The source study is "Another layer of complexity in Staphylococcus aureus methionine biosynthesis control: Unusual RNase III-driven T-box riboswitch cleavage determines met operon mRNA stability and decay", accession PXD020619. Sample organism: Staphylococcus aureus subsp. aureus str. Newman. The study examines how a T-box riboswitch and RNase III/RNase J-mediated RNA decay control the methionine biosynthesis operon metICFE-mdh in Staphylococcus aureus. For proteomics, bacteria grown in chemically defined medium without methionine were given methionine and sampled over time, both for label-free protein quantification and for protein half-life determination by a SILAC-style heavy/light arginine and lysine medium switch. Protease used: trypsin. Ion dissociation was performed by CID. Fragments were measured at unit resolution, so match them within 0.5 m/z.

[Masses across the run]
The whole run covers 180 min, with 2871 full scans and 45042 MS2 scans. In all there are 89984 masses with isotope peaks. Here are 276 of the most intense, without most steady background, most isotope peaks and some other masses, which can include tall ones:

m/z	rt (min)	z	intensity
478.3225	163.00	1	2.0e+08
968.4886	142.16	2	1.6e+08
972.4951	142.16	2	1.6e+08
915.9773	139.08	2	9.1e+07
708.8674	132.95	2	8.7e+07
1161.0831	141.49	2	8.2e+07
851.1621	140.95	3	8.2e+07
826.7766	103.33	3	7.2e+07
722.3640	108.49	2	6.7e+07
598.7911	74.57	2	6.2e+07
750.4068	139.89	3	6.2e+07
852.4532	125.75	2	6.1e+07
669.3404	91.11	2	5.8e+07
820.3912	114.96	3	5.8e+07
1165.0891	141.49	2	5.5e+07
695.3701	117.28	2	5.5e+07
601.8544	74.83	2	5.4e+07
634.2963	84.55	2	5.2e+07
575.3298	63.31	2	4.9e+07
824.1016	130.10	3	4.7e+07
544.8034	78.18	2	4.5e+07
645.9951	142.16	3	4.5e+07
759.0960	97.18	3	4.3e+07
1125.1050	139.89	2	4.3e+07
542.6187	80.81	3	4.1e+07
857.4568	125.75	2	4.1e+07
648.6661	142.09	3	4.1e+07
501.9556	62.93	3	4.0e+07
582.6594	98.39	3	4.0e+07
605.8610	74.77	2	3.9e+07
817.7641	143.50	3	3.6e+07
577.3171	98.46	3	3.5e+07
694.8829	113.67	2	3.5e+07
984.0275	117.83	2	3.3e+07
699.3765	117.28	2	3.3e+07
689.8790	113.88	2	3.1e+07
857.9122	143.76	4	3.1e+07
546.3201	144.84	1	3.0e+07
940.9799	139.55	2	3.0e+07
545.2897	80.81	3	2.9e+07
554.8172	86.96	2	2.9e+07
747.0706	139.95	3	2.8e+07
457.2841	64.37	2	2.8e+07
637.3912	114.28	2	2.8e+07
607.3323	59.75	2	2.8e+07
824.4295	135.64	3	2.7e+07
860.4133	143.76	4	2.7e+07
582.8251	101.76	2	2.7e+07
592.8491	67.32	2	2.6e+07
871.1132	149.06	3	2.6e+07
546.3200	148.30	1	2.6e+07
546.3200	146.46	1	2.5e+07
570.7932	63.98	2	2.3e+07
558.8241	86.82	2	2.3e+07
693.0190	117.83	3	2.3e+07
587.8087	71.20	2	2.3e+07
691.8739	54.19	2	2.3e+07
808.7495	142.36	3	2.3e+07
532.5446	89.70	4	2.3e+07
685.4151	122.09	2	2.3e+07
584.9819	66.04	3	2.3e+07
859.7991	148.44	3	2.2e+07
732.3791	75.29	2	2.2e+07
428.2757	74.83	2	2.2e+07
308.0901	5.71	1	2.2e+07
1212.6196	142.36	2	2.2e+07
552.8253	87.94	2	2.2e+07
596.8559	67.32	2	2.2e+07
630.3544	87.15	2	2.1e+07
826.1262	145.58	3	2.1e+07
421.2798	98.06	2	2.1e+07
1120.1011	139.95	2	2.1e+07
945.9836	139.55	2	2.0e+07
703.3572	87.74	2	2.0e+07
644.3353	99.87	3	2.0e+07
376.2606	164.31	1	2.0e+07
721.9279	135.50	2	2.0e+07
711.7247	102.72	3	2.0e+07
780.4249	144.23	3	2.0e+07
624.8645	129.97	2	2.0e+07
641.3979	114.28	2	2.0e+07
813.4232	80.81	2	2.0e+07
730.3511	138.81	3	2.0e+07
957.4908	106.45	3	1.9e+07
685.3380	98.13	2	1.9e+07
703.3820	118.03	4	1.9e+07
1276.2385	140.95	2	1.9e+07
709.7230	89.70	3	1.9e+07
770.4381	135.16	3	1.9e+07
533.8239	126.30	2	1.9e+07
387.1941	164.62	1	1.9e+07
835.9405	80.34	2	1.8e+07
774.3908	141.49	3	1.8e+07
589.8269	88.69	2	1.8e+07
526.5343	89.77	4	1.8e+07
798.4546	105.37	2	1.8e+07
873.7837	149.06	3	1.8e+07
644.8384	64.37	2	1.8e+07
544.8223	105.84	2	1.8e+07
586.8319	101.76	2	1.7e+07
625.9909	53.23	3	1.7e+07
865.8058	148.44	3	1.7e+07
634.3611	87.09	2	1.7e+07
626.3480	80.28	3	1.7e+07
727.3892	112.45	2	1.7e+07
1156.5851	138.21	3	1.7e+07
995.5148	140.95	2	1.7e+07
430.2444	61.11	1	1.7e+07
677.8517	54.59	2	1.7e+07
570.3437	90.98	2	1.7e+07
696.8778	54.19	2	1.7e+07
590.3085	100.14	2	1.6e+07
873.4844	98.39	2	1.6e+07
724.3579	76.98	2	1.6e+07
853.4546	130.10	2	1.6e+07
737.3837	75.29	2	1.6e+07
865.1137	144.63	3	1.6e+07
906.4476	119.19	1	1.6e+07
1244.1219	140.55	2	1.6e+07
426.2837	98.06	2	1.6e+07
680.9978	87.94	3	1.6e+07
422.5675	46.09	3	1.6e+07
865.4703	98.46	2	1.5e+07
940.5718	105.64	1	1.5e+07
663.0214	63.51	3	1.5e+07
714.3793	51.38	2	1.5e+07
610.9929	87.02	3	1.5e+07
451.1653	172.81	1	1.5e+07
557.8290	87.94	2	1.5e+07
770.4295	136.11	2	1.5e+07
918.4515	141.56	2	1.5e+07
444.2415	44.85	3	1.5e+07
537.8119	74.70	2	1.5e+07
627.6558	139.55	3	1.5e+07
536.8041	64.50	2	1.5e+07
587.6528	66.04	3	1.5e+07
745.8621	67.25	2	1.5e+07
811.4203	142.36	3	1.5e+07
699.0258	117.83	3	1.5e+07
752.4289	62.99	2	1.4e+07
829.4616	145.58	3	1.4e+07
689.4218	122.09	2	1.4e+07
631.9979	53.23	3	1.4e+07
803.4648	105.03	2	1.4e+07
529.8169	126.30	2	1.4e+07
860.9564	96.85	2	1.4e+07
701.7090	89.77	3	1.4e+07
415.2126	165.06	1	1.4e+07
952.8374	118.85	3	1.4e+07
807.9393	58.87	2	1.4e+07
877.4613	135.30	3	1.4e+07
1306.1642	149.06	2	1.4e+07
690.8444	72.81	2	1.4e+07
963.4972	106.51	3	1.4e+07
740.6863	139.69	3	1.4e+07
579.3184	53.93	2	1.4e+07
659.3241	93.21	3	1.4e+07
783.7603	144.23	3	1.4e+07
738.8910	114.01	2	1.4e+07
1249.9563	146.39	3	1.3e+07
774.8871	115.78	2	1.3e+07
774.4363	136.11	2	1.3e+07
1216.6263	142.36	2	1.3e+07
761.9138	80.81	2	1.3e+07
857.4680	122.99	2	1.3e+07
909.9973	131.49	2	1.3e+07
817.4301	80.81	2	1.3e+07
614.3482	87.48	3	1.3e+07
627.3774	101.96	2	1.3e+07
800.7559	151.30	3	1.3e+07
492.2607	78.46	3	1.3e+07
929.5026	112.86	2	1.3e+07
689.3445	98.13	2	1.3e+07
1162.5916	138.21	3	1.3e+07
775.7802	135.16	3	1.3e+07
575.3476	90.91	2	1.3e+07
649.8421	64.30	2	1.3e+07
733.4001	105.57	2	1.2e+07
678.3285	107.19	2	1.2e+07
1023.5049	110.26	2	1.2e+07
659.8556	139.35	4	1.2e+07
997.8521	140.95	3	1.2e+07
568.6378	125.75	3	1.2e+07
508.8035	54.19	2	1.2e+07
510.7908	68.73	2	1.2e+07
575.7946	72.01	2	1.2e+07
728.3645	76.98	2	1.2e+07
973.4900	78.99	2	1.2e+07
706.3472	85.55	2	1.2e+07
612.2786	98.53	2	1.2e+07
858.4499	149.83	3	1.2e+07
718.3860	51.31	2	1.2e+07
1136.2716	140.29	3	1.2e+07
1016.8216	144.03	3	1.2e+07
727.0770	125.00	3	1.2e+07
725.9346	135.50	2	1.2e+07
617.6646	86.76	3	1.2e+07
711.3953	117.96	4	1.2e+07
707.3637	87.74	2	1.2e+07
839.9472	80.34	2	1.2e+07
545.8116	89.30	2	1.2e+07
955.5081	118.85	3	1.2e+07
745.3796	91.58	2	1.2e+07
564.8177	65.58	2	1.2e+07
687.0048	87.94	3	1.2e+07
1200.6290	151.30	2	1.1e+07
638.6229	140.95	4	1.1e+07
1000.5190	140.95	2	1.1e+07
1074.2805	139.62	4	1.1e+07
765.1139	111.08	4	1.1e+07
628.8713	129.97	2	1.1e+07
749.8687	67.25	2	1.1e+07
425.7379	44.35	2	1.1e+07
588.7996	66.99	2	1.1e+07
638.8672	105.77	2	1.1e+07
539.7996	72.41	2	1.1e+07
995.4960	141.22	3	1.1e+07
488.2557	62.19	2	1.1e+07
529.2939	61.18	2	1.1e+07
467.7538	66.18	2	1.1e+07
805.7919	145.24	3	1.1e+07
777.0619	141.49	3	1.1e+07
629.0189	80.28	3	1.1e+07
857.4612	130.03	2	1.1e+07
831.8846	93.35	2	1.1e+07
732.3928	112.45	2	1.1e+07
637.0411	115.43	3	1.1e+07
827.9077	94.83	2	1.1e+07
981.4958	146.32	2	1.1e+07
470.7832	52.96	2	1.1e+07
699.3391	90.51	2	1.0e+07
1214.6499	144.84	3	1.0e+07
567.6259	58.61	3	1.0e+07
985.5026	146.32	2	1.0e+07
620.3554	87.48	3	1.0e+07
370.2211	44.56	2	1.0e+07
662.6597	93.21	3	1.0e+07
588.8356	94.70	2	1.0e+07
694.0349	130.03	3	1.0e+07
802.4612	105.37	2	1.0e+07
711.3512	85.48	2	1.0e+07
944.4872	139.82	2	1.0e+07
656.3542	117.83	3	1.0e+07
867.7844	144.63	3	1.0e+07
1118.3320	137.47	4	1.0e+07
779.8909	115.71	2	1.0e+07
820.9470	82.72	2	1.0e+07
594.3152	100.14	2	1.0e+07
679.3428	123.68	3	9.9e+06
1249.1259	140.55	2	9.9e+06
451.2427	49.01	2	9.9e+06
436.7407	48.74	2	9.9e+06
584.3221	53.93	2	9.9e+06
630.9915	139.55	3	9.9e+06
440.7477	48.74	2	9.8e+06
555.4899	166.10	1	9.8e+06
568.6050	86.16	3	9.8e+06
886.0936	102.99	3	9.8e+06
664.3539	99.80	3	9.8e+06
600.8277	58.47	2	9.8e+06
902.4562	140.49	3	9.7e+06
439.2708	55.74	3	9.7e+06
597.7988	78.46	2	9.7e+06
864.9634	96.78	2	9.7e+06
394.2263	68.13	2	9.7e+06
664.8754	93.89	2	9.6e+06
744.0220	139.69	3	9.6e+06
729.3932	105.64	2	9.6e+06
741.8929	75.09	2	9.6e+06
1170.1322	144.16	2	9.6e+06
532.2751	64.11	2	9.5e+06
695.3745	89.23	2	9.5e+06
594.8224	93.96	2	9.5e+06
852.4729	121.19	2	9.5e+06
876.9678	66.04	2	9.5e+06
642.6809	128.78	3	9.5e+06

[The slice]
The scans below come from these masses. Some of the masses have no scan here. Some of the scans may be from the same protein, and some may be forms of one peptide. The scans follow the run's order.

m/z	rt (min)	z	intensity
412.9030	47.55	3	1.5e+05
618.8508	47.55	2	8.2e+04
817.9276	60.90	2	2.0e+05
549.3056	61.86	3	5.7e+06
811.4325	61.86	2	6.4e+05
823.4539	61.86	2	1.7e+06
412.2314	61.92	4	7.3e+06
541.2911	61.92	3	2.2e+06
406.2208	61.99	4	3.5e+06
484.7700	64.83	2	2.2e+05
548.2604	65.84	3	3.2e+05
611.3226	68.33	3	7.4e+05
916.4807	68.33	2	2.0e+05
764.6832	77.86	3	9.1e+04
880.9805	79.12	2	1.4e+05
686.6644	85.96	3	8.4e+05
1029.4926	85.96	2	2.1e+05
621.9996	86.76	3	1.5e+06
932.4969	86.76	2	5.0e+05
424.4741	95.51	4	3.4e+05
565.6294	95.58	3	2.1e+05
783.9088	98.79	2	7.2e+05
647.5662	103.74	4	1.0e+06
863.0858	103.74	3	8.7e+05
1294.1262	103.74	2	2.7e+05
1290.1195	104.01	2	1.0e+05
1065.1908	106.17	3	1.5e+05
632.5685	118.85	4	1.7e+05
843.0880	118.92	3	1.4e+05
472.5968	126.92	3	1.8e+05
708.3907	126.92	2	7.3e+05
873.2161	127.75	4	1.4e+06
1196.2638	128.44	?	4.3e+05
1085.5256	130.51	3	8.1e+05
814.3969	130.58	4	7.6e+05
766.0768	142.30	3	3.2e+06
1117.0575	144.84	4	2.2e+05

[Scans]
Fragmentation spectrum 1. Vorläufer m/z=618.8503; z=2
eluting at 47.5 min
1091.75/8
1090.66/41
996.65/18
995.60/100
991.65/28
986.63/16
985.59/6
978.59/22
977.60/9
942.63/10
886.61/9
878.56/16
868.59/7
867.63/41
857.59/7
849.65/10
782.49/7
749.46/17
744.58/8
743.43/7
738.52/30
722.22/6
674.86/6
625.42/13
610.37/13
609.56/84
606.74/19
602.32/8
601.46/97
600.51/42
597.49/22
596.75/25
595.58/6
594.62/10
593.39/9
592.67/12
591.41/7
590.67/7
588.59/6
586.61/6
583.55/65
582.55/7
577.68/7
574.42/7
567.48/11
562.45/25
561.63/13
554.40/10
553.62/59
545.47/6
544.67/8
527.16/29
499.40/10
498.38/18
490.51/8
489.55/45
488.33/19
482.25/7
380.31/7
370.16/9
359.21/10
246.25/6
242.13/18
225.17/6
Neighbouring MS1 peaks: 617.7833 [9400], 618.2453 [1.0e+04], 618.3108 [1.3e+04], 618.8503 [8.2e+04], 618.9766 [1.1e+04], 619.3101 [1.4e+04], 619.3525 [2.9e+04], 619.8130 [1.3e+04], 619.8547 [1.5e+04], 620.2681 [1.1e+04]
Annotation: 246.25 = y2 +VK | 359.21 = y3 +I | 488.33 = y4 +E | 625.42 = y5 +H | 738.52 = y6 +L | 867.63 = y7 +E | 995.60 = y8 +Q | 498.38 = y8^2+ | 562.45 = y9^2+ +Q | 242.13 = b2 +LQ | 749.46 = b6 | 878.56 = b7 +E | 991.65 = b8 +I | 1090.66 = b9 +V | 977.60 = y8-H2O | 978.59 = y8-NH3 | 489.55 = y8-H2O^2+ | 225.17 = b2-NH3 | 482.25 = b4-NH3 | 370.16 = b3 or y6^2+ | 609.56 = precursor-H2O^2+ | 868.59 = y7 iso1 | 996.65 = y8 iso1 | 1091.75 = b9 iso1
Sequence: LQQELHEIVK
Reliability: 0.99

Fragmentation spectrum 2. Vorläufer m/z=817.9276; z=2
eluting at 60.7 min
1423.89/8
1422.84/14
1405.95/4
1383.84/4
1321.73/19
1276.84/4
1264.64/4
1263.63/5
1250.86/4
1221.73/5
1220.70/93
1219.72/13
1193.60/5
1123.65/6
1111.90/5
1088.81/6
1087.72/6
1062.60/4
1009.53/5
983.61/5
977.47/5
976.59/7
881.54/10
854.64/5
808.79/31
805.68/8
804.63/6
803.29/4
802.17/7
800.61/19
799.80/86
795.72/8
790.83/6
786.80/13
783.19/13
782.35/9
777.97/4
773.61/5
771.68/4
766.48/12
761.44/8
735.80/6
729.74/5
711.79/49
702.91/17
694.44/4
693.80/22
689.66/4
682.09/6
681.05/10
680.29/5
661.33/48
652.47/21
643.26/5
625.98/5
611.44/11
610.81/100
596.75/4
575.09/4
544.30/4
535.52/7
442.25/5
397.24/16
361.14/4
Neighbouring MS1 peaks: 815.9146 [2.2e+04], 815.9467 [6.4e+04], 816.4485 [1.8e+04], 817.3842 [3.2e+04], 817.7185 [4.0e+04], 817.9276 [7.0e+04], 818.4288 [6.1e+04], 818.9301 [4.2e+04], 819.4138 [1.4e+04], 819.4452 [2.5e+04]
Annotation: 442.25 = y4 | 652.47 = y6 +PL | 766.48 = y7 +N | 881.54 = y8 +D | 1009.53 = y9 +Q | 1123.65 = y10 +N | 1220.70 = y11 +P | 610.81 = y11^2+ | 1321.73 = y12 +T | 661.33 = y12^2+ | 1422.84 = y13 +T | 711.79 = y13^2+ | 761.44 = y14^2+ +V | 983.61 = b9 | 1193.60 = b11 +PL | 702.91 = y13-H2O^2+ | 397.24 = b4-H2O | 1062.60 = b10-H2O | 1276.84 = b12-H2O | 808.79 = precursor-H2O^2+ | 1221.73 = y11 iso1
Sequence: IVTTPNQDNPLTEGK[Label:13C(6)15N(2)]
Reliability: 0.80
Other contenders: IVTTPNQDNPITEGK[Label:13C(6)15N(2)], probability 0.15
The I/L forms fit the peaks equally well.

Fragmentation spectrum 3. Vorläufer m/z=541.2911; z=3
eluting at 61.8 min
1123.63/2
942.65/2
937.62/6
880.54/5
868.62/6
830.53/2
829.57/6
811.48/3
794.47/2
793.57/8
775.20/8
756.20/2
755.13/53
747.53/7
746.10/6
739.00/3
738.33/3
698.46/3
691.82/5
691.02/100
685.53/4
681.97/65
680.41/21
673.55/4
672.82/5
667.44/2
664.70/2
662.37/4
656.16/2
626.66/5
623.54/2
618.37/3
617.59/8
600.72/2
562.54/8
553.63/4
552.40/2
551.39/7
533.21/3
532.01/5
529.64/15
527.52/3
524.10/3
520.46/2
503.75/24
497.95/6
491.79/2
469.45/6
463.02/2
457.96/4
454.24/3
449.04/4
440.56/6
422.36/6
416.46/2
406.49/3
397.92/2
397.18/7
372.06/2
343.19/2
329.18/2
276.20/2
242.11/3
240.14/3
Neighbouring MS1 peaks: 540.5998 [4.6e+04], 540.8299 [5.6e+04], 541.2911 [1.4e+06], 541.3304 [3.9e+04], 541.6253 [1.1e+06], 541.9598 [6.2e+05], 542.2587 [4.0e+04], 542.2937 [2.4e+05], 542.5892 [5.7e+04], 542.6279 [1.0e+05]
Annotation: 422.36 = y3 +FKK | 551.39 = y4 +E | 680.41 = y5 +E | 793.57 = y6 +L | 880.54 = y7 +S | 937.62 = y8 +G | 469.45 = y8^2+ | 1123.63 = y9 +W | 562.54 = y9^2+ | 691.02 = y11^2+ +EQ | 755.13 = y12^2+ +K | 503.75 = y12^3+ | 685.53 = b5 | 829.57 = b7 +GS | 942.65 = b8 +L | 681.97 = y11-H2O^2+ | 667.44 = b5-H2O | 811.48 = b7-H2O | 552.40 = y4 iso1 | 794.47 = y6 iso1 | 830.53 = b7 iso1
Sequence: IKEQWGSLEEFKK
Reliability: 0.99

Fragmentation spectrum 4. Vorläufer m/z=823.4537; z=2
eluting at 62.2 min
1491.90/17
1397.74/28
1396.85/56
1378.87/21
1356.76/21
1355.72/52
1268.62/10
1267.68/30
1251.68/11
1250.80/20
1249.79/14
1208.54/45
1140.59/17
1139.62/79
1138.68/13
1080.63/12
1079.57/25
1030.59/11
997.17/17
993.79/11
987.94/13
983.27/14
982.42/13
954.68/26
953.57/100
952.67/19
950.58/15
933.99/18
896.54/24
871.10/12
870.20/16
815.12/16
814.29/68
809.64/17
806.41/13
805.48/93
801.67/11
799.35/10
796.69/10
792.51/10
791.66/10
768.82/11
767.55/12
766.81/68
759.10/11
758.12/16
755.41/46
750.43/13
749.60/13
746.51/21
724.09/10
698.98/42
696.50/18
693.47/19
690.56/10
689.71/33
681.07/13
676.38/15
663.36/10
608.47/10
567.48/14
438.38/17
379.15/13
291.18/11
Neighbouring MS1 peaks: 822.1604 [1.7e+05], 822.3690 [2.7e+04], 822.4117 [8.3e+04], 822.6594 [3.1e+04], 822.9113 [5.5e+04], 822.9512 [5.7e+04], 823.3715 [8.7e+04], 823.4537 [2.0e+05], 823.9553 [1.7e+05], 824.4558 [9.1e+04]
Annotation: 291.18 = y2 +K[Label:13C(6)15N(2)]K[Label:13C(6)15N(2)] | 438.38 = y3 +F | 567.48 = y4 +E | 696.50 = y5 +E | 809.64 = y6 +L | 896.54 = y7 +S | 953.57 = y8 +G | 1139.62 = y9 +W | 1267.68 = y10 +Q | 1396.85 = y11 +E | 698.98 = y11^2+ | 766.81 = y12^2+ +K[Label:13C(6)15N(2)] | 379.15 = b3 +IK[Label:13C(6)15N(2)]E | 693.47 = b5 +QW | 950.58 = b8 +GSL | 1079.57 = b9 +E | 1208.54 = b10 +E | 1355.72 = b11 +F | 1491.90 = b12 +K[Label:13C(6)15N(2)] | 676.38 = b5-NH3 | 814.29 = precursor-H2O^2+ | 954.68 = y8 iso1 | 1080.63 = b9 iso1 | 1140.59 = y9 iso1 | 1268.62 = y10 iso1 | 1356.76 = b11 iso1 | 1397.74 = y11 iso1
Sequence: IK[Label:13C(6)15N(2)]EQWGSLEEFK[Label:13C(6)15N(2)]K[Label:13C(6)15N(2)]
Reliability: 0.99

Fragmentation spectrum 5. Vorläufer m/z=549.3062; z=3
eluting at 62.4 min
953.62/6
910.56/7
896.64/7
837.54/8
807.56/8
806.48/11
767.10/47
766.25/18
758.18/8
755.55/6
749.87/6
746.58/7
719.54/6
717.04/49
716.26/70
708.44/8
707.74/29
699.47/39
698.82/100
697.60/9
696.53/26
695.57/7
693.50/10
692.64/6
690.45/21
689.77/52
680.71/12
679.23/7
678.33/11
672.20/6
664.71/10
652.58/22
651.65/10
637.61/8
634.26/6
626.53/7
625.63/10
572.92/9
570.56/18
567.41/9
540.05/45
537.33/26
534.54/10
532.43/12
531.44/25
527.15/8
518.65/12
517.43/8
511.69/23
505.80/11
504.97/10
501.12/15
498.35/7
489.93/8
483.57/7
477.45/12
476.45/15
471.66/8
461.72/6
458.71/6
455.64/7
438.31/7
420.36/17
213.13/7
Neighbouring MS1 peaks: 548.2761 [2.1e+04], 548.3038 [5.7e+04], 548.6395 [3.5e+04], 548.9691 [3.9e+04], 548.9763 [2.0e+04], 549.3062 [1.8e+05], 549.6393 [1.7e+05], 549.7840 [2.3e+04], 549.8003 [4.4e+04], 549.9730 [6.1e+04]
Same neutral mass as scan 4, in a different charge state and at about the same time. The peaks in common include scan 4's b5, y3, y4, y5, y7, y8, y11^2+ and y12^2+.
Annotation: 438.31 = y3 +FK[Label:13C(6)15N(2)]K[Label:13C(6)15N(2)] | 567.41 = y4 +E | 696.53 = y5 +E | 896.64 = y7 +SL | 953.62 = y8 +G | 570.56 = y9^2+ +W | 634.26 = y10^2+ +Q | 698.82 = y11^2+ +E | 767.10 = y12^2+ +K[Label:13C(6)15N(2)] | 693.50 = b5 | 837.54 = b7 +GS | 540.05 = b9^2+ +LE | 746.58 = b12^2+ +EFK[Label:13C(6)15N(2)] | 420.36 = y3-H2O | 531.44 = b9-H2O^2+ | 678.33 = b11^2+ or y5-H2O | 697.60 = y5 iso1
Sequence: IK[Label:13C(6)15N(2)]EQWGSLEEFK[Label:13C(6)15N(2)]K[Label:13C(6)15N(2)]
Reliability: 0.99

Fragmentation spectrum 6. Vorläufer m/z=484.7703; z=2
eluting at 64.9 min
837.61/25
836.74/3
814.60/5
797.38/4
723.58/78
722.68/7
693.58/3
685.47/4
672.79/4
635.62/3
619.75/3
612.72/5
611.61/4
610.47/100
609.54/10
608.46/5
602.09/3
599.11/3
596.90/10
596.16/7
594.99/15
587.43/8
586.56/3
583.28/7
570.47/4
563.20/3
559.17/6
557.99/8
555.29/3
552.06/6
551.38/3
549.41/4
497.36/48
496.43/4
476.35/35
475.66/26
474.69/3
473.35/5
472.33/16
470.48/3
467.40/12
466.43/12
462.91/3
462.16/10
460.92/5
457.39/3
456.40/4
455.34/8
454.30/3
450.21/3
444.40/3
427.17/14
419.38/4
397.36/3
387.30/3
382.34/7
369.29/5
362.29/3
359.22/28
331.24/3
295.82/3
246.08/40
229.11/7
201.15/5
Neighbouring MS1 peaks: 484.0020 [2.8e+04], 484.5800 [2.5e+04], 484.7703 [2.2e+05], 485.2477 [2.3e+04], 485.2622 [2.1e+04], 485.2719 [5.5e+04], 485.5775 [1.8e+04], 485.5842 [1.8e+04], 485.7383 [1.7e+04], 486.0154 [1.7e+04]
Annotation: 382.34 = y3 +QVK[Label:13C(6)15N(2)] | 497.36 = y4 +D | 610.47 = y5 +I | 723.58 = y6 +I | 837.61 = y7 +N | 246.08 = b2 +MN | 359.22 = b3 +I | 472.33 = b4 +I | 587.43 = b5 +D | 814.60 = b7 +QV | 229.11 = b2-NH3 | 454.30 = b4-H2O | 455.34 = b4-NH3 | 797.38 = b7-NH3 | 331.24 = a3 | 475.66 = precursor-H2O^2+ | 473.35 = b4 iso1 | 611.61 = y5 iso1
Sequence: MNIIDQVK[Label:13C(6)15N(2)]
Reliability: 0.99

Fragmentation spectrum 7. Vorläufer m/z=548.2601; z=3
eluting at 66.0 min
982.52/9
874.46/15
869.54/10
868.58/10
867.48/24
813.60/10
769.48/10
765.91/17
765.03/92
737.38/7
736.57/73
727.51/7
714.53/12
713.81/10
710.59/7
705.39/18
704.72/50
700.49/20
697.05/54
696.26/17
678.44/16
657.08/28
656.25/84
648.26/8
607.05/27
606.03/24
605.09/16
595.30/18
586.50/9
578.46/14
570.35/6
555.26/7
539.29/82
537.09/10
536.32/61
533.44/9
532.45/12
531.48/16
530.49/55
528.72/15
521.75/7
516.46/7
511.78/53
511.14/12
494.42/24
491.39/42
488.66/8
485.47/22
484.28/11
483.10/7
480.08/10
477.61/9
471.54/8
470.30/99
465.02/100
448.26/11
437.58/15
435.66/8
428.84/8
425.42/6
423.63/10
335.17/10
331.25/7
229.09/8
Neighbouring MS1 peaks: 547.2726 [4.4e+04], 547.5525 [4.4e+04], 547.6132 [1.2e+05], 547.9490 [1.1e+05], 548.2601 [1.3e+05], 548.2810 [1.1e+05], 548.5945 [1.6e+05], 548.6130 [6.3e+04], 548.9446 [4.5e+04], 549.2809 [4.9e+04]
Annotation: 484.28 = y4 | 555.26 = y5 +A | 656.25 = y6 +T | 769.48 = y7 +L | 713.81 = y12^2+ | 727.51 = b6 | 874.46 = b7 +F | 437.58 = b7^2+ | 494.42 = b8^2+ +L | 595.30 = b5-H2O | 428.84 = b7-H2O^2+ | 700.49 = b12-H2O^2+ | 657.08 = y6 iso1
Sequence: DTDR[Label:13C(6)15N(4)]DNFLTAEEAK[Label:13C(6)15N(2)]
Reliability: 0.35

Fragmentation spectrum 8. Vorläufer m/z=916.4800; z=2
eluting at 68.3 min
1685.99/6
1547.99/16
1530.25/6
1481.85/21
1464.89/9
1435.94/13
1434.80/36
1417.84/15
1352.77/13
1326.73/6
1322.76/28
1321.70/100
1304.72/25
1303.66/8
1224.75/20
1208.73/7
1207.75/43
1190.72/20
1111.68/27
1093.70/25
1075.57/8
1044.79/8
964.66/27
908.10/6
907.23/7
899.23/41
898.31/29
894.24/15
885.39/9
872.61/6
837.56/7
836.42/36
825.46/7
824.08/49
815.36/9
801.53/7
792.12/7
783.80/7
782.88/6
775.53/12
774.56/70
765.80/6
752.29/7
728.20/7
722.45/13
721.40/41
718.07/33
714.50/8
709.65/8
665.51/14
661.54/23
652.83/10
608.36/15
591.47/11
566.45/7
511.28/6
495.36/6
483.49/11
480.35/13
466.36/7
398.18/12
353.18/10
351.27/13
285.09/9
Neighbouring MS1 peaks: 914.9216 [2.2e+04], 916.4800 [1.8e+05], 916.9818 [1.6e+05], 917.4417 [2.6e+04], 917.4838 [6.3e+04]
Annotation: 351.27 = y3 +GFK | 480.35 = y4 +E | 608.36 = y5 +Q | 721.40 = y6 +L | 836.42 = y7 +D | 964.66 = y8 +K | 1093.70 = y9 +E | 1207.75 = y10 +N | 1321.70 = y11 +N | 661.54 = y11^2+ | 1434.80 = y12 +I | 718.07 = y12^2+ | 1547.99 = y13 +L | 774.56 = y13^2+ | 824.08 = y14^2+ +V | 398.18 = b4 | 511.28 = b5 +I | 1111.68 = b10 | 1224.75 = b11 +L | 1352.77 = b12 +Q | 1481.85 = b13 +E | 1685.99 = b15 +GF | 1075.57 = y9-H2O | 1190.72 = y10-NH3 | 1303.66 = y11-H2O | 1304.72 = y11-NH3 | 1417.84 = y12-NH3 | 1464.89 = b13-NH3 | 837.56 = y7 iso1 | 1208.73 = y10 iso1 | 1322.76 = y11 iso1 | 1435.94 = y12 iso1
Sequence: GQVLINNEKDLQEGFK
Reliability: 0.99

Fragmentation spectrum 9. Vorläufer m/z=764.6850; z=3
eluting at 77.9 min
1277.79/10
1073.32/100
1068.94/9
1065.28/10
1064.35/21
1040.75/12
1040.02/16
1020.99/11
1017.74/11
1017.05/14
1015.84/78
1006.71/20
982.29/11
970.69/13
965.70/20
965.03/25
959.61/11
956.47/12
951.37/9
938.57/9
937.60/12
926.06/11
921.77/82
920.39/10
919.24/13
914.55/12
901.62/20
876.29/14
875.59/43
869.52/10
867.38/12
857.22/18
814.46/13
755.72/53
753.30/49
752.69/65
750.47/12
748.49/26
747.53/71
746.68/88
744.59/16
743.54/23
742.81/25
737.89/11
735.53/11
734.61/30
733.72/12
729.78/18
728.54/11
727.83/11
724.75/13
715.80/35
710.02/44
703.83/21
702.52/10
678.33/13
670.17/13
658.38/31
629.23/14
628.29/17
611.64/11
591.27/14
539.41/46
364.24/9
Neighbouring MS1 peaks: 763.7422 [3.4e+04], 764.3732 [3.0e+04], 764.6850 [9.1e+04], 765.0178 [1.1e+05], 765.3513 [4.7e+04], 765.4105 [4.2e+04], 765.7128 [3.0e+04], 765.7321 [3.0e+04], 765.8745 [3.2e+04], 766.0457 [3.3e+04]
Annotation: 364.24 = y3 +TDE | 869.52 = y15^2+ | 926.06 = y16^2+ +I | 1040.02 = y18^2+ +DL | 678.33 = b12^2+ | 857.22 = b15^2+ +KND | 921.77 = b16^2+ +E | 965.03 = b17^2+ +S | 1015.84 = b18^2+ +T | 1073.32 = b19^2+ +D | 715.80 = b19^3+ | 1006.71 = b18-H2O^2+
Sequence: VNDLIKEEAEDVKNDESTDE
Reliability: 0.99

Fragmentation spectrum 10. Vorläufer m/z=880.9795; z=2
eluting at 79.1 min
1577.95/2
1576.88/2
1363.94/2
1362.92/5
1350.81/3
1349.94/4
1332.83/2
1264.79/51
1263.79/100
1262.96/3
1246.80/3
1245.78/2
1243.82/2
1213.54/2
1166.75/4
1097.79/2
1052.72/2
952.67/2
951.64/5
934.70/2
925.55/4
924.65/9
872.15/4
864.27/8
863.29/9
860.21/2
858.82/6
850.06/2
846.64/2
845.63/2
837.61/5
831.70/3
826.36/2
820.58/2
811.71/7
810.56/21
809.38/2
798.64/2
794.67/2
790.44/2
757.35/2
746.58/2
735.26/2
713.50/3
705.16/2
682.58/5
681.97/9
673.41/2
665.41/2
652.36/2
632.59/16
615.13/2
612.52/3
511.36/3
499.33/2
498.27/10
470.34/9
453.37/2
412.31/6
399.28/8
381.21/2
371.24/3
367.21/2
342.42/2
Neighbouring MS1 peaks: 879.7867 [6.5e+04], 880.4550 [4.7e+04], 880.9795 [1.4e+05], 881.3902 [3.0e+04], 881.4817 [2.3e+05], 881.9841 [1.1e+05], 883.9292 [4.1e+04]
Annotation: 453.37 = y3 +MFR | 682.58 = y6 +SAA | 810.56 = y7 +Q | 845.63 = y15^2+ | 951.64 = b9 | 1166.75 = b11 +QS | 872.15 = precursor-H2O^2+ | 811.71 = y7 iso1 | 952.67 = b9 iso1
Sequence: ALILLPGWSQSAAMFR
Reliability: 0.90

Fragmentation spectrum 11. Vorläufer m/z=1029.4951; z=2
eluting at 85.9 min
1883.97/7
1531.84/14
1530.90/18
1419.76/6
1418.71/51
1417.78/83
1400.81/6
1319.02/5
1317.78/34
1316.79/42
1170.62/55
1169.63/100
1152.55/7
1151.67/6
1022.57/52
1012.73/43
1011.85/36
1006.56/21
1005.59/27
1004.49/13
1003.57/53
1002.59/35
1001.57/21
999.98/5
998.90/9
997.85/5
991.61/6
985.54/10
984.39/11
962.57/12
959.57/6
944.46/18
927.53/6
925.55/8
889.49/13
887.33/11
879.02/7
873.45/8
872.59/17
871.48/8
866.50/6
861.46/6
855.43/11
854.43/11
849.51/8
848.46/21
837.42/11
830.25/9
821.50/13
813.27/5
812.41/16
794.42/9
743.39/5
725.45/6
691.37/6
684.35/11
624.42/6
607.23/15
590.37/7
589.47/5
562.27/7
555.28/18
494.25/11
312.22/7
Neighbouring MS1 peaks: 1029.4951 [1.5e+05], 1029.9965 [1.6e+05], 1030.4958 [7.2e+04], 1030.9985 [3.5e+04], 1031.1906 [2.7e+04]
Annotation: 312.22 = y2 +HR | 555.28 = y4 +NE | 684.35 = y5 +E | 812.41 = y6 +Q | 925.55 = y7 +L | 1022.57 = y8 +P | 1169.63 = y9 +F | 1316.79 = y10 +F | 1417.78 = y11 +T | 1530.90 = y12 +I | 830.25 = y13^2+ +Q | 887.33 = y14^2+ +N | 944.46 = y15^2+ +N | 889.49 = b8 | 1883.97 = b16 | 794.42 = y6-H2O | 1005.59 = y8-NH3 | 1151.67 = y9-H2O | 1152.55 = y9-NH3 | 1400.81 = y11-NH3 | 624.42 = b6-NH3 | 725.45 = b7-NH3 | 871.48 = b8-H2O | 872.59 = b8-NH3 | 861.46 = a8 | 813.27 = y6 iso1 | 873.45 = b8-NH3 iso1 | 1006.56 = y8-NH3 iso1 | 1170.62 = y9 iso1 | 1317.78 = y10 iso1 | 1418.71 = y11 iso1 | 1531.84 = y12 iso1
Sequence: GNNNQITFFPLQENEHR
Reliability: 0.99

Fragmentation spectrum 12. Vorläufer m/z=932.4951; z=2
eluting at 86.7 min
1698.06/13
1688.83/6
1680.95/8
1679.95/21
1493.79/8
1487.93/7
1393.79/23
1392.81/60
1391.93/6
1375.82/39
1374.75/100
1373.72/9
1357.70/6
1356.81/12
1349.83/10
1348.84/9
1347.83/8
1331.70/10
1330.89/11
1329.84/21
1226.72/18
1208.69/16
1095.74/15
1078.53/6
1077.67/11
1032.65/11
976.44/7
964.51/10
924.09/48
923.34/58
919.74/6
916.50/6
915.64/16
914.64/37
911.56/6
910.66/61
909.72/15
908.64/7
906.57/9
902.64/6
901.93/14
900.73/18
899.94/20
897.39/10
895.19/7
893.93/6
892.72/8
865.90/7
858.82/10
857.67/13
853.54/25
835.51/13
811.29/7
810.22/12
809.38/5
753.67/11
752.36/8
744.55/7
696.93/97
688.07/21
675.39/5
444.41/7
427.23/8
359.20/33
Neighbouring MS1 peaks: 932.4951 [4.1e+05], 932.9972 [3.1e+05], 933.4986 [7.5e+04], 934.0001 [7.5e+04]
Annotation: 853.54 = y7 | 1392.81 = y12 | 696.93 = y12^2+ | 753.67 = y13^2+ +I | 810.22 = y14^2+ +L | 359.20 = b3 +MNL | 1493.79 = b13 | 1679.95 = b15 +GE | 835.51 = y7-H2O | 964.51 = y8-H2O | 1077.67 = y9-H2O | 1374.75 = y12-H2O | 688.07 = y12-H2O^2+ | 1487.93 = y13-H2O | 744.55 = y13-H2O^2+ | 444.41 = a4 | 1095.74 = y9 or b10-NH3 | 923.34 = precursor-H2O^2+ | 1375.82 = y12-H2O iso1 | 1393.79 = y12 iso1 | 1680.95 = b15 iso1
Sequence: MNLIPTVIETTNR[Label:13C(6)15N(4)]GER[Label:13C(6)15N(4)]
Reliability: 0.99

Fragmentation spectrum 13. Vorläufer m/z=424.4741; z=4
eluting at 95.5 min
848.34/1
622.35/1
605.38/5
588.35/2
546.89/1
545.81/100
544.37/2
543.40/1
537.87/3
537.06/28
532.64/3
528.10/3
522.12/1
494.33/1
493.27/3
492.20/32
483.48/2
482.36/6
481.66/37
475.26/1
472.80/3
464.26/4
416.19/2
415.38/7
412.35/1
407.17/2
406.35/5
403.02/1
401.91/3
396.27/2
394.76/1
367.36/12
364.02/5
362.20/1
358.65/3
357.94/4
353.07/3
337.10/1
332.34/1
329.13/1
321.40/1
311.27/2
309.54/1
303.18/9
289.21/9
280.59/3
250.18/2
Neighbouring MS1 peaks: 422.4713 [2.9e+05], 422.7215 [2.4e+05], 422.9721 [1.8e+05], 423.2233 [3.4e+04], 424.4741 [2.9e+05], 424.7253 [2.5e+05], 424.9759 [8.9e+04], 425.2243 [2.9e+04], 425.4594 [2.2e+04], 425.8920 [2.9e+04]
Annotation: 545.81 = y9^2+ | 528.10 = y13^3+ | 492.20 = b4 | 605.38 = b5 +I | 303.18 = b5^2+ | 367.36 = b6^2+ +Q | 537.06 = y9-H2O^2+ | 311.27 = b3-H2O | 464.26 = a4 | 481.66 = y8^2+ or b8^2+ | 493.27 = b4 iso1
Sequence: ITNYIQDLASHFHK[Label:13C(6)15N(2)]
Reliability: 0.99

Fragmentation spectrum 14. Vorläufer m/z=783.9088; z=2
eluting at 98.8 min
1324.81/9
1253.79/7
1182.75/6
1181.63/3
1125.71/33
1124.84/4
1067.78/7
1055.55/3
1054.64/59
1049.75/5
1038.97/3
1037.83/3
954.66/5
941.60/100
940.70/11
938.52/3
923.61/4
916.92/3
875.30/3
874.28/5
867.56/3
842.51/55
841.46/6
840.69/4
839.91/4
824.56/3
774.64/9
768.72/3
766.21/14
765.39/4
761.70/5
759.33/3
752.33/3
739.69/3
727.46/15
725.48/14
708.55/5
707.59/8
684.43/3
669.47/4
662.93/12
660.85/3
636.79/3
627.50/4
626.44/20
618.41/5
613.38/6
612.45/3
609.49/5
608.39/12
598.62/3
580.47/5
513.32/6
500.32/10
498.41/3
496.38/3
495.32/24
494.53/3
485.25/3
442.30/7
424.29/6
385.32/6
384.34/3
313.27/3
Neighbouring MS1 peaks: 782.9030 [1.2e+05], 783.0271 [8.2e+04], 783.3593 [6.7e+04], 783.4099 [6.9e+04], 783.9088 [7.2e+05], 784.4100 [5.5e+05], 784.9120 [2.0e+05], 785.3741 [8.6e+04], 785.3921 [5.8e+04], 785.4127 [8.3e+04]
Annotation: 385.32 = y3 +TEK[Label:13C(6)15N(2)] | 500.32 = y4 +D | 613.38 = y5 +L | 727.46 = y6 +N | 842.51 = y7 +D | 941.60 = y8 +V | 1054.64 = y9 +I | 1125.71 = y10 +A | 1253.79 = y11 +Q | 1324.81 = y12 +A | 662.93 = y12^2+ | 442.30 = b4 | 513.32 = b5 +A | 626.44 = b6 +I | 725.48 = b7 +V | 840.69 = b8 +D | 954.66 = b9 +N | 1067.78 = b10 +L | 1182.75 = b11 +D | 824.56 = y7-H2O | 923.61 = y8-H2O | 424.29 = b4-H2O | 495.32 = b5-H2O | 608.39 = b6-H2O | 707.59 = b7-H2O | 1049.75 = b10-H2O | 1055.55 = y9 iso1
Sequence: EIAQAIVDNLDTEK[Label:13C(6)15N(2)]
Reliability: 0.99

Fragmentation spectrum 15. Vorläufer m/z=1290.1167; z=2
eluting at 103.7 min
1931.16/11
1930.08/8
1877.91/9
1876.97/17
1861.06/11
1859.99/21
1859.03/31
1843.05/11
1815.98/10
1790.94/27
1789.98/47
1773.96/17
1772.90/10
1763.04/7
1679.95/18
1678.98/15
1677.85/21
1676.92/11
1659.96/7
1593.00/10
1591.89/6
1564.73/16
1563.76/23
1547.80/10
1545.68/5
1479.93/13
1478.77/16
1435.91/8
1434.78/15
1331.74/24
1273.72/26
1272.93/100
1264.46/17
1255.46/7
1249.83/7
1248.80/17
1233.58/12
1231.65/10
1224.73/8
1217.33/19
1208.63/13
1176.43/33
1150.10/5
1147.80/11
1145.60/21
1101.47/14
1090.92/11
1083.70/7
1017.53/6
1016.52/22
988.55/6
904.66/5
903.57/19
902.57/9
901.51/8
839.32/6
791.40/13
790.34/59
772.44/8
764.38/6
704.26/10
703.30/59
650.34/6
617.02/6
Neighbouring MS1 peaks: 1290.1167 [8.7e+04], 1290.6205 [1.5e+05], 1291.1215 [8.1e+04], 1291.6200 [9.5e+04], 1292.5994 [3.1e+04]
Annotation: 703.30 = y6 | 790.34 = y7 +S | 903.57 = y8 +L | 1016.52 = y9 +L | 1145.60 = y10 +E | 1331.74 = y11 +W | 1478.77 = y12 +F | 1591.89 = y13 +L | 1815.98 = y15 +HS | 1930.08 = y16 +N | 1090.92 = y18^2+ +HL | 1147.80 = y20^2+ +GG | 1176.43 = y21^2+ +G | 650.34 = b7 | 764.38 = b8 +N | 901.51 = b9 +H | 988.55 = b10 +S | 1101.47 = b11 +L | 1248.80 = b12 +F | 1434.78 = b13 +W | 1563.76 = b14 +E | 1676.92 = b15 +L | 1789.98 = b16 +L | 1876.97 = b17 +S | 1217.33 = b22^2+ | 772.44 = y7-H2O | 1083.70 = b11-H2O | 1231.65 = b12-NH3 | 1545.68 = b14-H2O | 1659.96 = b15-NH3 | 1772.90 = b16-NH3 | 1859.03 = b17-H2O | 704.26 = y6 iso1 | 791.40 = y7 iso1 | 904.66 = y8 iso1 | 1017.53 = y9 iso1 | 1249.83 = b12 iso1 | 1435.91 = b13 iso1 | 1479.93 = y12 iso1 | 1564.73 = b14 iso1 | 1790.94 = b16 iso1 | 1877.91 = b17 iso1 | 1931.16 = y16 iso1
Sequence: NNGGGHLNHSLFWELLSPNSEEK
Reliability: 0.99

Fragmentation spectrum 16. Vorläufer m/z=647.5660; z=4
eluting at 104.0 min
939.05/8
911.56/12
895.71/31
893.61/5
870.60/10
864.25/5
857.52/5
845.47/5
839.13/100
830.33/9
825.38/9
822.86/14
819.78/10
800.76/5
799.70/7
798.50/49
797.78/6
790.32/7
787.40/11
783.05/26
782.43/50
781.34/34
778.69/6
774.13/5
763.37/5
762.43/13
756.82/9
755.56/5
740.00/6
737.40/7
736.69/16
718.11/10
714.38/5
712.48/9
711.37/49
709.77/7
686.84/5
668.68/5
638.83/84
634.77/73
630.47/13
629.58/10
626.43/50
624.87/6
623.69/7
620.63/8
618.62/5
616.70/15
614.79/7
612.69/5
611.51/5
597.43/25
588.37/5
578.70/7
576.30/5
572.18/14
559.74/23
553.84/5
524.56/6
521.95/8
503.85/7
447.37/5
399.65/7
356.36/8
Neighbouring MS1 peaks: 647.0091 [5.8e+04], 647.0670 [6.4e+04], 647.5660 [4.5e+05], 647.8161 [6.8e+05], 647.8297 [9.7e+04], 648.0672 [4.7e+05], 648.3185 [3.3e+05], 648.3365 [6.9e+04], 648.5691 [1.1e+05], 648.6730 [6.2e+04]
Against scan 15, the neutral mass is about 8.02 Da heavier. Moved by the same mass: that scan's y6 to 711.37, y7 to 798.50, y8 to 911.56.
Annotation: 711.37 = y6 | 356.36 = y6^2+ | 798.50 = y7 +S | 911.56 = y8 +L | 787.40 = y21^3+ | 825.38 = y22^3+ +N | 718.11 = b13^2+ | 782.43 = b14^2+ +E | 839.13 = b15^2+ +L | 559.74 = b15^3+ | 895.71 = b16^2+ +L | 939.05 = b17^2+ +S | 626.43 = b17^3+ | 597.43 = y5-NH3 or b16^3+ | 712.48 = y6 iso1
Sequence: NNGGGHLNHSLFWELLSPNSEEK[Label:13C(6)15N(2)]
Reliability: 0.90

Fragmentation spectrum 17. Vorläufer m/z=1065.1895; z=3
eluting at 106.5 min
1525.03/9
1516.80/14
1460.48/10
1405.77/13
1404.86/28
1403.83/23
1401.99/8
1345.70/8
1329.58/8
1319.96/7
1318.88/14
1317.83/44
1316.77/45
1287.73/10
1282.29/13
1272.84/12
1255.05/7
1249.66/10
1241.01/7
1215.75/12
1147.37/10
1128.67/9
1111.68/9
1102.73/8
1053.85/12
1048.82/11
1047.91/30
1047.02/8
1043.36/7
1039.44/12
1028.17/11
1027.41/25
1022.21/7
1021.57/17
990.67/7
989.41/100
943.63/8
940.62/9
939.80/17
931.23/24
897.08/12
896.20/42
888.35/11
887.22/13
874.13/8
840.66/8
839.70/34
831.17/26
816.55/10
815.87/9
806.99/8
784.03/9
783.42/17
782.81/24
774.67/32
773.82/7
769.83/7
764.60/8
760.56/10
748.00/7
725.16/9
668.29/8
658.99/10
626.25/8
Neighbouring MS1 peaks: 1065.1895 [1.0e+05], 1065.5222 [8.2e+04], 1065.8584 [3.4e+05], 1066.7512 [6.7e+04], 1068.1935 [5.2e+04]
Annotation: 760.56 = y7 | 1316.77 = y12 | 1403.83 = y13 +S | 1516.80 = y14 +L | 815.87 = y15^2+ +L | 1047.02 = y18^2+ +FWE | 1027.41 = y28^3+ | 989.41 = b10 | 1249.66 = b12 +LF | 782.81 = b14^2+ +WE | 839.70 = b15^2+ +L | 896.20 = b16^2+ +L | 939.80 = b17^2+ +S | 874.13 = b24^3+ | 773.82 = b14-H2O^2+ | 887.22 = b16-H2O^2+ | 658.99 = y12^2+ or b18^3+ | 1317.83 = y12 iso1
Sequence: NN[Deamidated]GGGHLNHSLFWELLSPNSEEKGTVVEK
Reliability: 0.35
Other contenders: NNGGGHLN[Deamidated]HSLFWELLSPNSEEKGTVVEK, probability 0.15
Localization is not certain.

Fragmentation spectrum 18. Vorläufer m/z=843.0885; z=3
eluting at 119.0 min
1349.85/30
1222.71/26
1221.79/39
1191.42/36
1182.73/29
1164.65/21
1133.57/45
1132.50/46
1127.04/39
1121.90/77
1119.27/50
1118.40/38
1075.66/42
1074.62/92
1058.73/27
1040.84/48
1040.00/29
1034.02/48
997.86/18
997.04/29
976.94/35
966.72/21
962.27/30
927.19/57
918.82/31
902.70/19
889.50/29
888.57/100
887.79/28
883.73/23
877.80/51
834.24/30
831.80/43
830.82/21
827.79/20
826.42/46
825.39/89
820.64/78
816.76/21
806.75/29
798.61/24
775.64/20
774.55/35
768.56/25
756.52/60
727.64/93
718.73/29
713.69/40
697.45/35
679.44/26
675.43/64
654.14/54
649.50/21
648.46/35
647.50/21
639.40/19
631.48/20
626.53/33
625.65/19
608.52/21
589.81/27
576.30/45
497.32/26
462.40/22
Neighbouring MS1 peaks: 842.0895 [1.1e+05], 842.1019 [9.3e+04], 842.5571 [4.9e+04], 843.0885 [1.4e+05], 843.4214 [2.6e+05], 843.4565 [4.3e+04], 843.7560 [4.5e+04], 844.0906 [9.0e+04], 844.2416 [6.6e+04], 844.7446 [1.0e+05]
Annotation: 462.40 = y3 +WEK | 576.30 = y4 +N | 675.43 = y5 +V | 774.55 = y6 +V | 888.57 = y7 +N | 1074.62 = y8 +W | 1221.79 = y9 +F | 1349.85 = y11 +GA | 589.81 = b9^2+ | 654.14 = b11^2+ +GA | 727.64 = b12^2+ +F | 820.64 = b13^2+ +W | 877.80 = b14^2+ +N | 927.19 = b15^2+ +V | 976.94 = b16^2+ +V | 1034.02 = b17^2+ +N | 1127.04 = b18^2+ +W | 1191.42 = b19^2+ +E | 775.64 = y6 iso1 | 889.50 = y7 iso1 | 1075.66 = y8 iso1 | 1222.71 = y9 iso1
Sequence: YQNKRPDYIGAFWNVVNWEK
Reliability: 0.99

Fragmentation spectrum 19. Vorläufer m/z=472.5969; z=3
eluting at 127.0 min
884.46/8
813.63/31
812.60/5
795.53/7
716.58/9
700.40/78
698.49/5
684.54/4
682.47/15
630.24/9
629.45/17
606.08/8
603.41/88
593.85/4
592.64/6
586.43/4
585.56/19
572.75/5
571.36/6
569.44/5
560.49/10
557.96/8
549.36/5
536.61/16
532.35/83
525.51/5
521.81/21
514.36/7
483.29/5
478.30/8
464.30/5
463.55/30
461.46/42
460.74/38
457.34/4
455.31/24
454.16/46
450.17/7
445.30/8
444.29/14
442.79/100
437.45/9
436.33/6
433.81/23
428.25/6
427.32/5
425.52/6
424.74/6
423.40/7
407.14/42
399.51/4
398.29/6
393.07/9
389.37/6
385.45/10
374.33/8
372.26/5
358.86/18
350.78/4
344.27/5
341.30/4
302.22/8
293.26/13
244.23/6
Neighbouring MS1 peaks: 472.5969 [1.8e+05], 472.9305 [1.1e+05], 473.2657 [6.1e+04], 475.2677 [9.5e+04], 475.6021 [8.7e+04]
Annotation: 374.33 = y3 +INK | 461.46 = y4 +S | 532.35 = y5 +A | 603.41 = y6 +A | 302.22 = y6^2+ | 716.58 = y7 +I | 358.86 = y7^2+ | 423.40 = y8^2+ +E | 571.36 = b5 | 700.40 = b6 +E | 813.63 = b7 +I | 407.14 = b7^2+ | 884.46 = b8 +A | 442.79 = b8^2+ | 521.81 = b10^2+ +AS | 444.29 = y4-NH3 | 514.36 = y5-H2O | 293.26 = y6-H2O^2+ | 682.47 = b6-H2O | 433.81 = b8-H2O^2+
Sequence: QTLVEEIAASINK
Reliability: 0.99

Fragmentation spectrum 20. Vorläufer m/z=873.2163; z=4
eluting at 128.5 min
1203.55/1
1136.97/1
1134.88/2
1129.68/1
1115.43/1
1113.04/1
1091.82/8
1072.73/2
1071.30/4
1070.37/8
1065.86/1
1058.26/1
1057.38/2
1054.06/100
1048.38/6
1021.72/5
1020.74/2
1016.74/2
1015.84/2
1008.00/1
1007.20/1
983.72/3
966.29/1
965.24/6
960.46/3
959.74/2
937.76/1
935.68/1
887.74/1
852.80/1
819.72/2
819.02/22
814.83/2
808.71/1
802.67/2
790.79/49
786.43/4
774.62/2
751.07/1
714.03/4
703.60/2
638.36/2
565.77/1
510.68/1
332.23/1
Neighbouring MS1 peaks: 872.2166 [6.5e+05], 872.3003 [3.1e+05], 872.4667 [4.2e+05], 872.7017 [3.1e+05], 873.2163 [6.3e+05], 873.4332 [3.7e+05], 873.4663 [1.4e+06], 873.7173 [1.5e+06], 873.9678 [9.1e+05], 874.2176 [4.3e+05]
Annotation: 965.24 = y19^2+ | 1070.37 = y21^2+ +PL | 714.03 = y21^3+
Sequence: FALPNAEVMIHQPLGGAQGQATEIEIAANHILK[Label:13C(6)15N(2)]
Reliability: 0.90

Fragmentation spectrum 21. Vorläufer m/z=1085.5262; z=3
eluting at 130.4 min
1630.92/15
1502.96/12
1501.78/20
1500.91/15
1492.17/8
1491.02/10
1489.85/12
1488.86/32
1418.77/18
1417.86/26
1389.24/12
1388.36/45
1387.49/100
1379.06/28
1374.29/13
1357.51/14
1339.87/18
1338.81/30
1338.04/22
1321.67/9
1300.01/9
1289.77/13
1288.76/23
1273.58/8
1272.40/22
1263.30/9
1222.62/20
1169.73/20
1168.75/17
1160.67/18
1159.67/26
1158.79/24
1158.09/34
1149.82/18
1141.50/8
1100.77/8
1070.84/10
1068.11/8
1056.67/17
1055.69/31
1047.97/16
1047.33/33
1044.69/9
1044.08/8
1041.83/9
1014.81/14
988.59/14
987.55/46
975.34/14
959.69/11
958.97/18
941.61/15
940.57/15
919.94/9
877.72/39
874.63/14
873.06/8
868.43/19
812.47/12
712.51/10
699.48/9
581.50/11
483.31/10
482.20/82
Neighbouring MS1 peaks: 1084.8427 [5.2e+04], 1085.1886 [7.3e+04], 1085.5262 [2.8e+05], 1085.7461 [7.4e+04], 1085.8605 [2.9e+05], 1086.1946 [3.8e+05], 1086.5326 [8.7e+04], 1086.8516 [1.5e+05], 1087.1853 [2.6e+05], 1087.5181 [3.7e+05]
Annotation: 482.20 = y4 | 581.50 = y5 +V | 712.51 = y6 +M | 940.57 = y8 +EV | 1055.69 = y9 +D | 1168.75 = y10 +I | 1338.81 = y12 +GL | 1501.78 = y13 +Y | 1630.92 = y14 +E | 1047.33 = y27^3+ | 874.63 = b7 | 1159.67 = b10 +LTA | 1288.76 = b11 +E | 1417.86 = b12 +E | 1488.86 = b13 +A | 877.72 = b15^2+ +K[Label:13C(6)15N(2)]E | 958.97 = b16^2+ +Y | 1044.08 = b18^2+ +GL | 1100.77 = b19^2+ +I | 1158.09 = b20^2+ +D | 1222.62 = b21^2+ +E | 1272.40 = b22^2+ +V | 1338.04 = b23^2+ +M | 1387.49 = b24^2+ +V | 1141.50 = b10-H2O | 1263.30 = b22-H2O^2+ | 699.48 = a6 or y18^3+ | 919.94 = y16^2+ or y24^3+ | 975.34 = y17-H2O^2+ or y25^3+ | 987.55 = b8 or b17^2+ | 1321.67 = y23^2+ or y12-NH3 | 483.31 = y4 iso1 | 1056.67 = y9 iso1 | 1160.67 = b10 iso1 | 1289.77 = b11 iso1 | 1339.87 = y12 iso1 | 1418.77 = b12 iso1 | 1489.85 = b13 iso1 | 1502.96 = y13 iso1
Sequence: DTDR[Label:13C(6)15N(4)]DNFLTAEEAK[Label:13C(6)15N(2)]EYGLIDEVMVPETK[Label:13C(6)15N(2)]
Reliability: 0.99

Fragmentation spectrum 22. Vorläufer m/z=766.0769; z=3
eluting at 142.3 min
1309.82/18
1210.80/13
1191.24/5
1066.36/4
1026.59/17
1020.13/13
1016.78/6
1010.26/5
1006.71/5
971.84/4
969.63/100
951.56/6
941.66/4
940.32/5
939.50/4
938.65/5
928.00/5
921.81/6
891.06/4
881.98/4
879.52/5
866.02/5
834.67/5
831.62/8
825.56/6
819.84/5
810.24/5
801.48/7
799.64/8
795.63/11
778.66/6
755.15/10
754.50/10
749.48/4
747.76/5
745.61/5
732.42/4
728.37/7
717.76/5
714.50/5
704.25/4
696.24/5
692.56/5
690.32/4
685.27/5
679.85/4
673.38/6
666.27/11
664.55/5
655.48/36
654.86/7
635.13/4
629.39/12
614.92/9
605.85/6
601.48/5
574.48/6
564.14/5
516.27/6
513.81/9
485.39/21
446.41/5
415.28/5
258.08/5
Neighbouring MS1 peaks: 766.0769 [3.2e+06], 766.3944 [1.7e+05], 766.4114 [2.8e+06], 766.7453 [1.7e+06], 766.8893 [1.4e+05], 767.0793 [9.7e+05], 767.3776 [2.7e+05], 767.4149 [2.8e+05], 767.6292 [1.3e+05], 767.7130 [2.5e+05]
Annotation: 446.41 = y4 | 574.48 = y5 +Q | 801.48 = y7 +NI | 969.63 = y9 +PA | 485.39 = y9^2+ | 692.56 = y13^2+ | 749.48 = y14^2+ +N | 834.67 = y16^2+ +VA | 891.06 = y17^2+ +I | 1020.13 = y19^2+ +EE | 516.27 = b4 | 629.39 = b5 +I | 728.37 = b6 +V | 799.64 = b7 +A | 1026.59 = b9 +NL | 513.81 = b9^2+ | 614.92 = b11^2+ +DS | 664.55 = b12^2+ +V | 951.56 = y9-H2O | 605.85 = b11-H2O^2+ | 1309.82 = b12-H2O | 655.48 = b12-H2O^2+
Sequence: [Carbamidomethyl]-SIEEIVANLDSVPANIQTAVR
Reliability: 0.65

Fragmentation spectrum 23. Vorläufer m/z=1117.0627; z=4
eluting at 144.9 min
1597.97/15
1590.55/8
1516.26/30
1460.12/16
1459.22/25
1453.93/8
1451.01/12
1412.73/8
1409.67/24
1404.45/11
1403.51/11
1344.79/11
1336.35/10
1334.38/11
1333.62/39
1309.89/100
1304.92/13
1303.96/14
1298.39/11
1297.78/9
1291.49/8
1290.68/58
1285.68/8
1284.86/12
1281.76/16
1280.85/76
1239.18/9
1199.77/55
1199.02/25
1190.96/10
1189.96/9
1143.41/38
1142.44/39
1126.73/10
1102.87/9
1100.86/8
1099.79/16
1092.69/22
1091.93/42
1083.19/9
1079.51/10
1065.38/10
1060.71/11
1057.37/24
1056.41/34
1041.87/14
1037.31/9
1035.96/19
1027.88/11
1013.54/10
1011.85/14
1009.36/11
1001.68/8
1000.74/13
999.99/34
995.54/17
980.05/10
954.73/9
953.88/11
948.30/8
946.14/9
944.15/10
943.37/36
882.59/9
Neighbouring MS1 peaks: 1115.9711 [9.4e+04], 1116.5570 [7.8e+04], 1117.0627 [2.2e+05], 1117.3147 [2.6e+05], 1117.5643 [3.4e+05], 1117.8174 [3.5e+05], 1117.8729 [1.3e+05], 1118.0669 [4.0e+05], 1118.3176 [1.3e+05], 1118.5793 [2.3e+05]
Annotation: 1091.93 = y20^2+ | 1199.02 = y22^2+ +LT | 1126.73 = b11 | 995.54 = b10-NH3 | 1142.44 = y21^2+ or b20^2+
Sequence: QIDIAGPGFINFYLDNQYLTAIIPEAIEKGDQFGHVNESK
Reliability: 0.60

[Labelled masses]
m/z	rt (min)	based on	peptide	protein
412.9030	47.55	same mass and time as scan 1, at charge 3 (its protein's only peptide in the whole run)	LQQELHEIVK	plsC (rests on one peptide)
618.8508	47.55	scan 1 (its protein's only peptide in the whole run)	LQQELHEIVK	plsC (rests on one peptide)
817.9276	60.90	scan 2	IVTTPNQDNPLTEGK[Label:13C(6)15N(2)] (I or L uncertain)	sodA (or a close relative)
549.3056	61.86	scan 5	IK[Label:13C(6)15N(2)]EQWGSLEEFK[Label:13C(6)15N(2)]K[Label:13C(6)15N(2)]	sodA
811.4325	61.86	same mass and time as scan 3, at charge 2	IKEQWGSLEEFKK	sodA
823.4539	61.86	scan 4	IK[Label:13C(6)15N(2)]EQWGSLEEFK[Label:13C(6)15N(2)]K[Label:13C(6)15N(2)]	sodA
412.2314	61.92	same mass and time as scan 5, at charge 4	IK[Label:13C(6)15N(2)]EQWGSLEEFK[Label:13C(6)15N(2)]K[Label:13C(6)15N(2)]	sodA
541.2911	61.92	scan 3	IKEQWGSLEEFKK	sodA
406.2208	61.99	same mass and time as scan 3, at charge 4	IKEQWGSLEEFKK	sodA
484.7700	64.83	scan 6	MNIIDQVK[Label:13C(6)15N(2)]	argS
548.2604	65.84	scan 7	DTDR[Label:13C(6)15N(4)]DNFLTAEEAK[Label:13C(6)15N(2)] (only a guess)	clpP, if the peptide is right
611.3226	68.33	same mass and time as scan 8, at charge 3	GQVLINNEKDLQEGFK	purK
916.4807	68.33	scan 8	GQVLINNEKDLQEGFK	purK
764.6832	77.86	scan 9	VNDLIKEEAEDVKNDESTDE	xseB
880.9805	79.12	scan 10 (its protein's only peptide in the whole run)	ALILLPGWSQSAAMFR	AB hydrolase-1 domain-containing protein (A0AA40JQL5) (rests on one peptide)
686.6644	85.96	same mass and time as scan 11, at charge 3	GNNNQITFFPLQENEHR	purK
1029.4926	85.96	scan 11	GNNNQITFFPLQENEHR	purK
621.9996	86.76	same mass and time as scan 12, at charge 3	MNLIPTVIETTNR[Label:13C(6)15N(4)]GER[Label:13C(6)15N(4)]	clpP
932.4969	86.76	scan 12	MNLIPTVIETTNR[Label:13C(6)15N(4)]GER[Label:13C(6)15N(4)]	clpP
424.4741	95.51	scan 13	ITNYIQDLASHFHK[Label:13C(6)15N(2)]	argS
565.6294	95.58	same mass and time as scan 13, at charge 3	ITNYIQDLASHFHK[Label:13C(6)15N(2)]	argS
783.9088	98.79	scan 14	EIAQAIVDNLDTEK[Label:13C(6)15N(2)]	argS
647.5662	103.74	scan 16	NNGGGHLNHSLFWELLSPNSEEK[Label:13C(6)15N(2)]	sodA
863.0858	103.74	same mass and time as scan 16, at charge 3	NNGGGHLNHSLFWELLSPNSEEK[Label:13C(6)15N(2)]	sodA
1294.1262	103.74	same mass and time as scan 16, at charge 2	NNGGGHLNHSLFWELLSPNSEEK[Label:13C(6)15N(2)]	sodA
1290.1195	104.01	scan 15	NNGGGHLNHSLFWELLSPNSEEK	sodA
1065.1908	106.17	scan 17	NN[Deamidated]GGGHLNHSLFWELLSPNSEEKGTVVEK (only a guess)	sodA, if the peptide is right
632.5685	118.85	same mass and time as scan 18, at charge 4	YQNKRPDYIGAFWNVVNWEK	sodA
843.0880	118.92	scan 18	YQNKRPDYIGAFWNVVNWEK	sodA
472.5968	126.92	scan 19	QTLVEEIAASINK	argS
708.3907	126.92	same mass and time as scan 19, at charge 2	QTLVEEIAASINK	argS
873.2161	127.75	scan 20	FALPNAEVMIHQPLGGAQGQATEIEIAANHILK[Label:13C(6)15N(2)]	clpP
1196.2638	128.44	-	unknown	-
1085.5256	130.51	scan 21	DTDR[Label:13C(6)15N(4)]DNFLTAEEAK[Label:13C(6)15N(2)]EYGLIDEVMVPETK[Label:13C(6)15N(2)]	clpP
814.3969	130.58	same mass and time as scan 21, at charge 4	DTDR[Label:13C(6)15N(4)]DNFLTAEEAK[Label:13C(6)15N(2)]EYGLIDEVMVPETK[Label:13C(6)15N(2)]	clpP
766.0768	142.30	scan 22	[Carbamidomethyl]-SIEEIVANLDSVPANIQTAVR (uncertain)	sodA, if the peptide is right
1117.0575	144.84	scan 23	QIDIAGPGFINFYLDNQYLTAIIPEAIEKGDQFGHVNESK (uncertain)	argS, if the peptide is right

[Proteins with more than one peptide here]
- Scans 2, 3, 4, 5, 15, 16 and 18: 4 peptides of Superoxide dismutase [Mn/Fe] 1 (sodA, P0A0J1). These scans cover residues 73-95, 102-114, 140-154 and 171-190 of its 199 residues. 1 of the peptides could also come from a close relative. Scans 17 and 22 may belong here too.
- Scans 6, 13, 14 and 19: 4 peptides of Arginine--tRNA ligase (argS, A6QER9). These scans cover residues 1-21, 62-75 and 496-509 of its 553 residues. Scan 23 may belong here too.
- Scans 8 and 11: 2 peptides of N5-carboxyaminoimidazole ribonucleotide synthase (purK, Q99V32). These scans cover residues 158-173 and 199-215 of its 374 residues.
- Scans 12, 20 and 21: 3 peptides of ATP-dependent Clp protease proteolytic subunit (clpP, A6QF76). These scans cover residues 1-16, 113-145 and 168-195 of its 195 residues. Scan 7 may belong here too.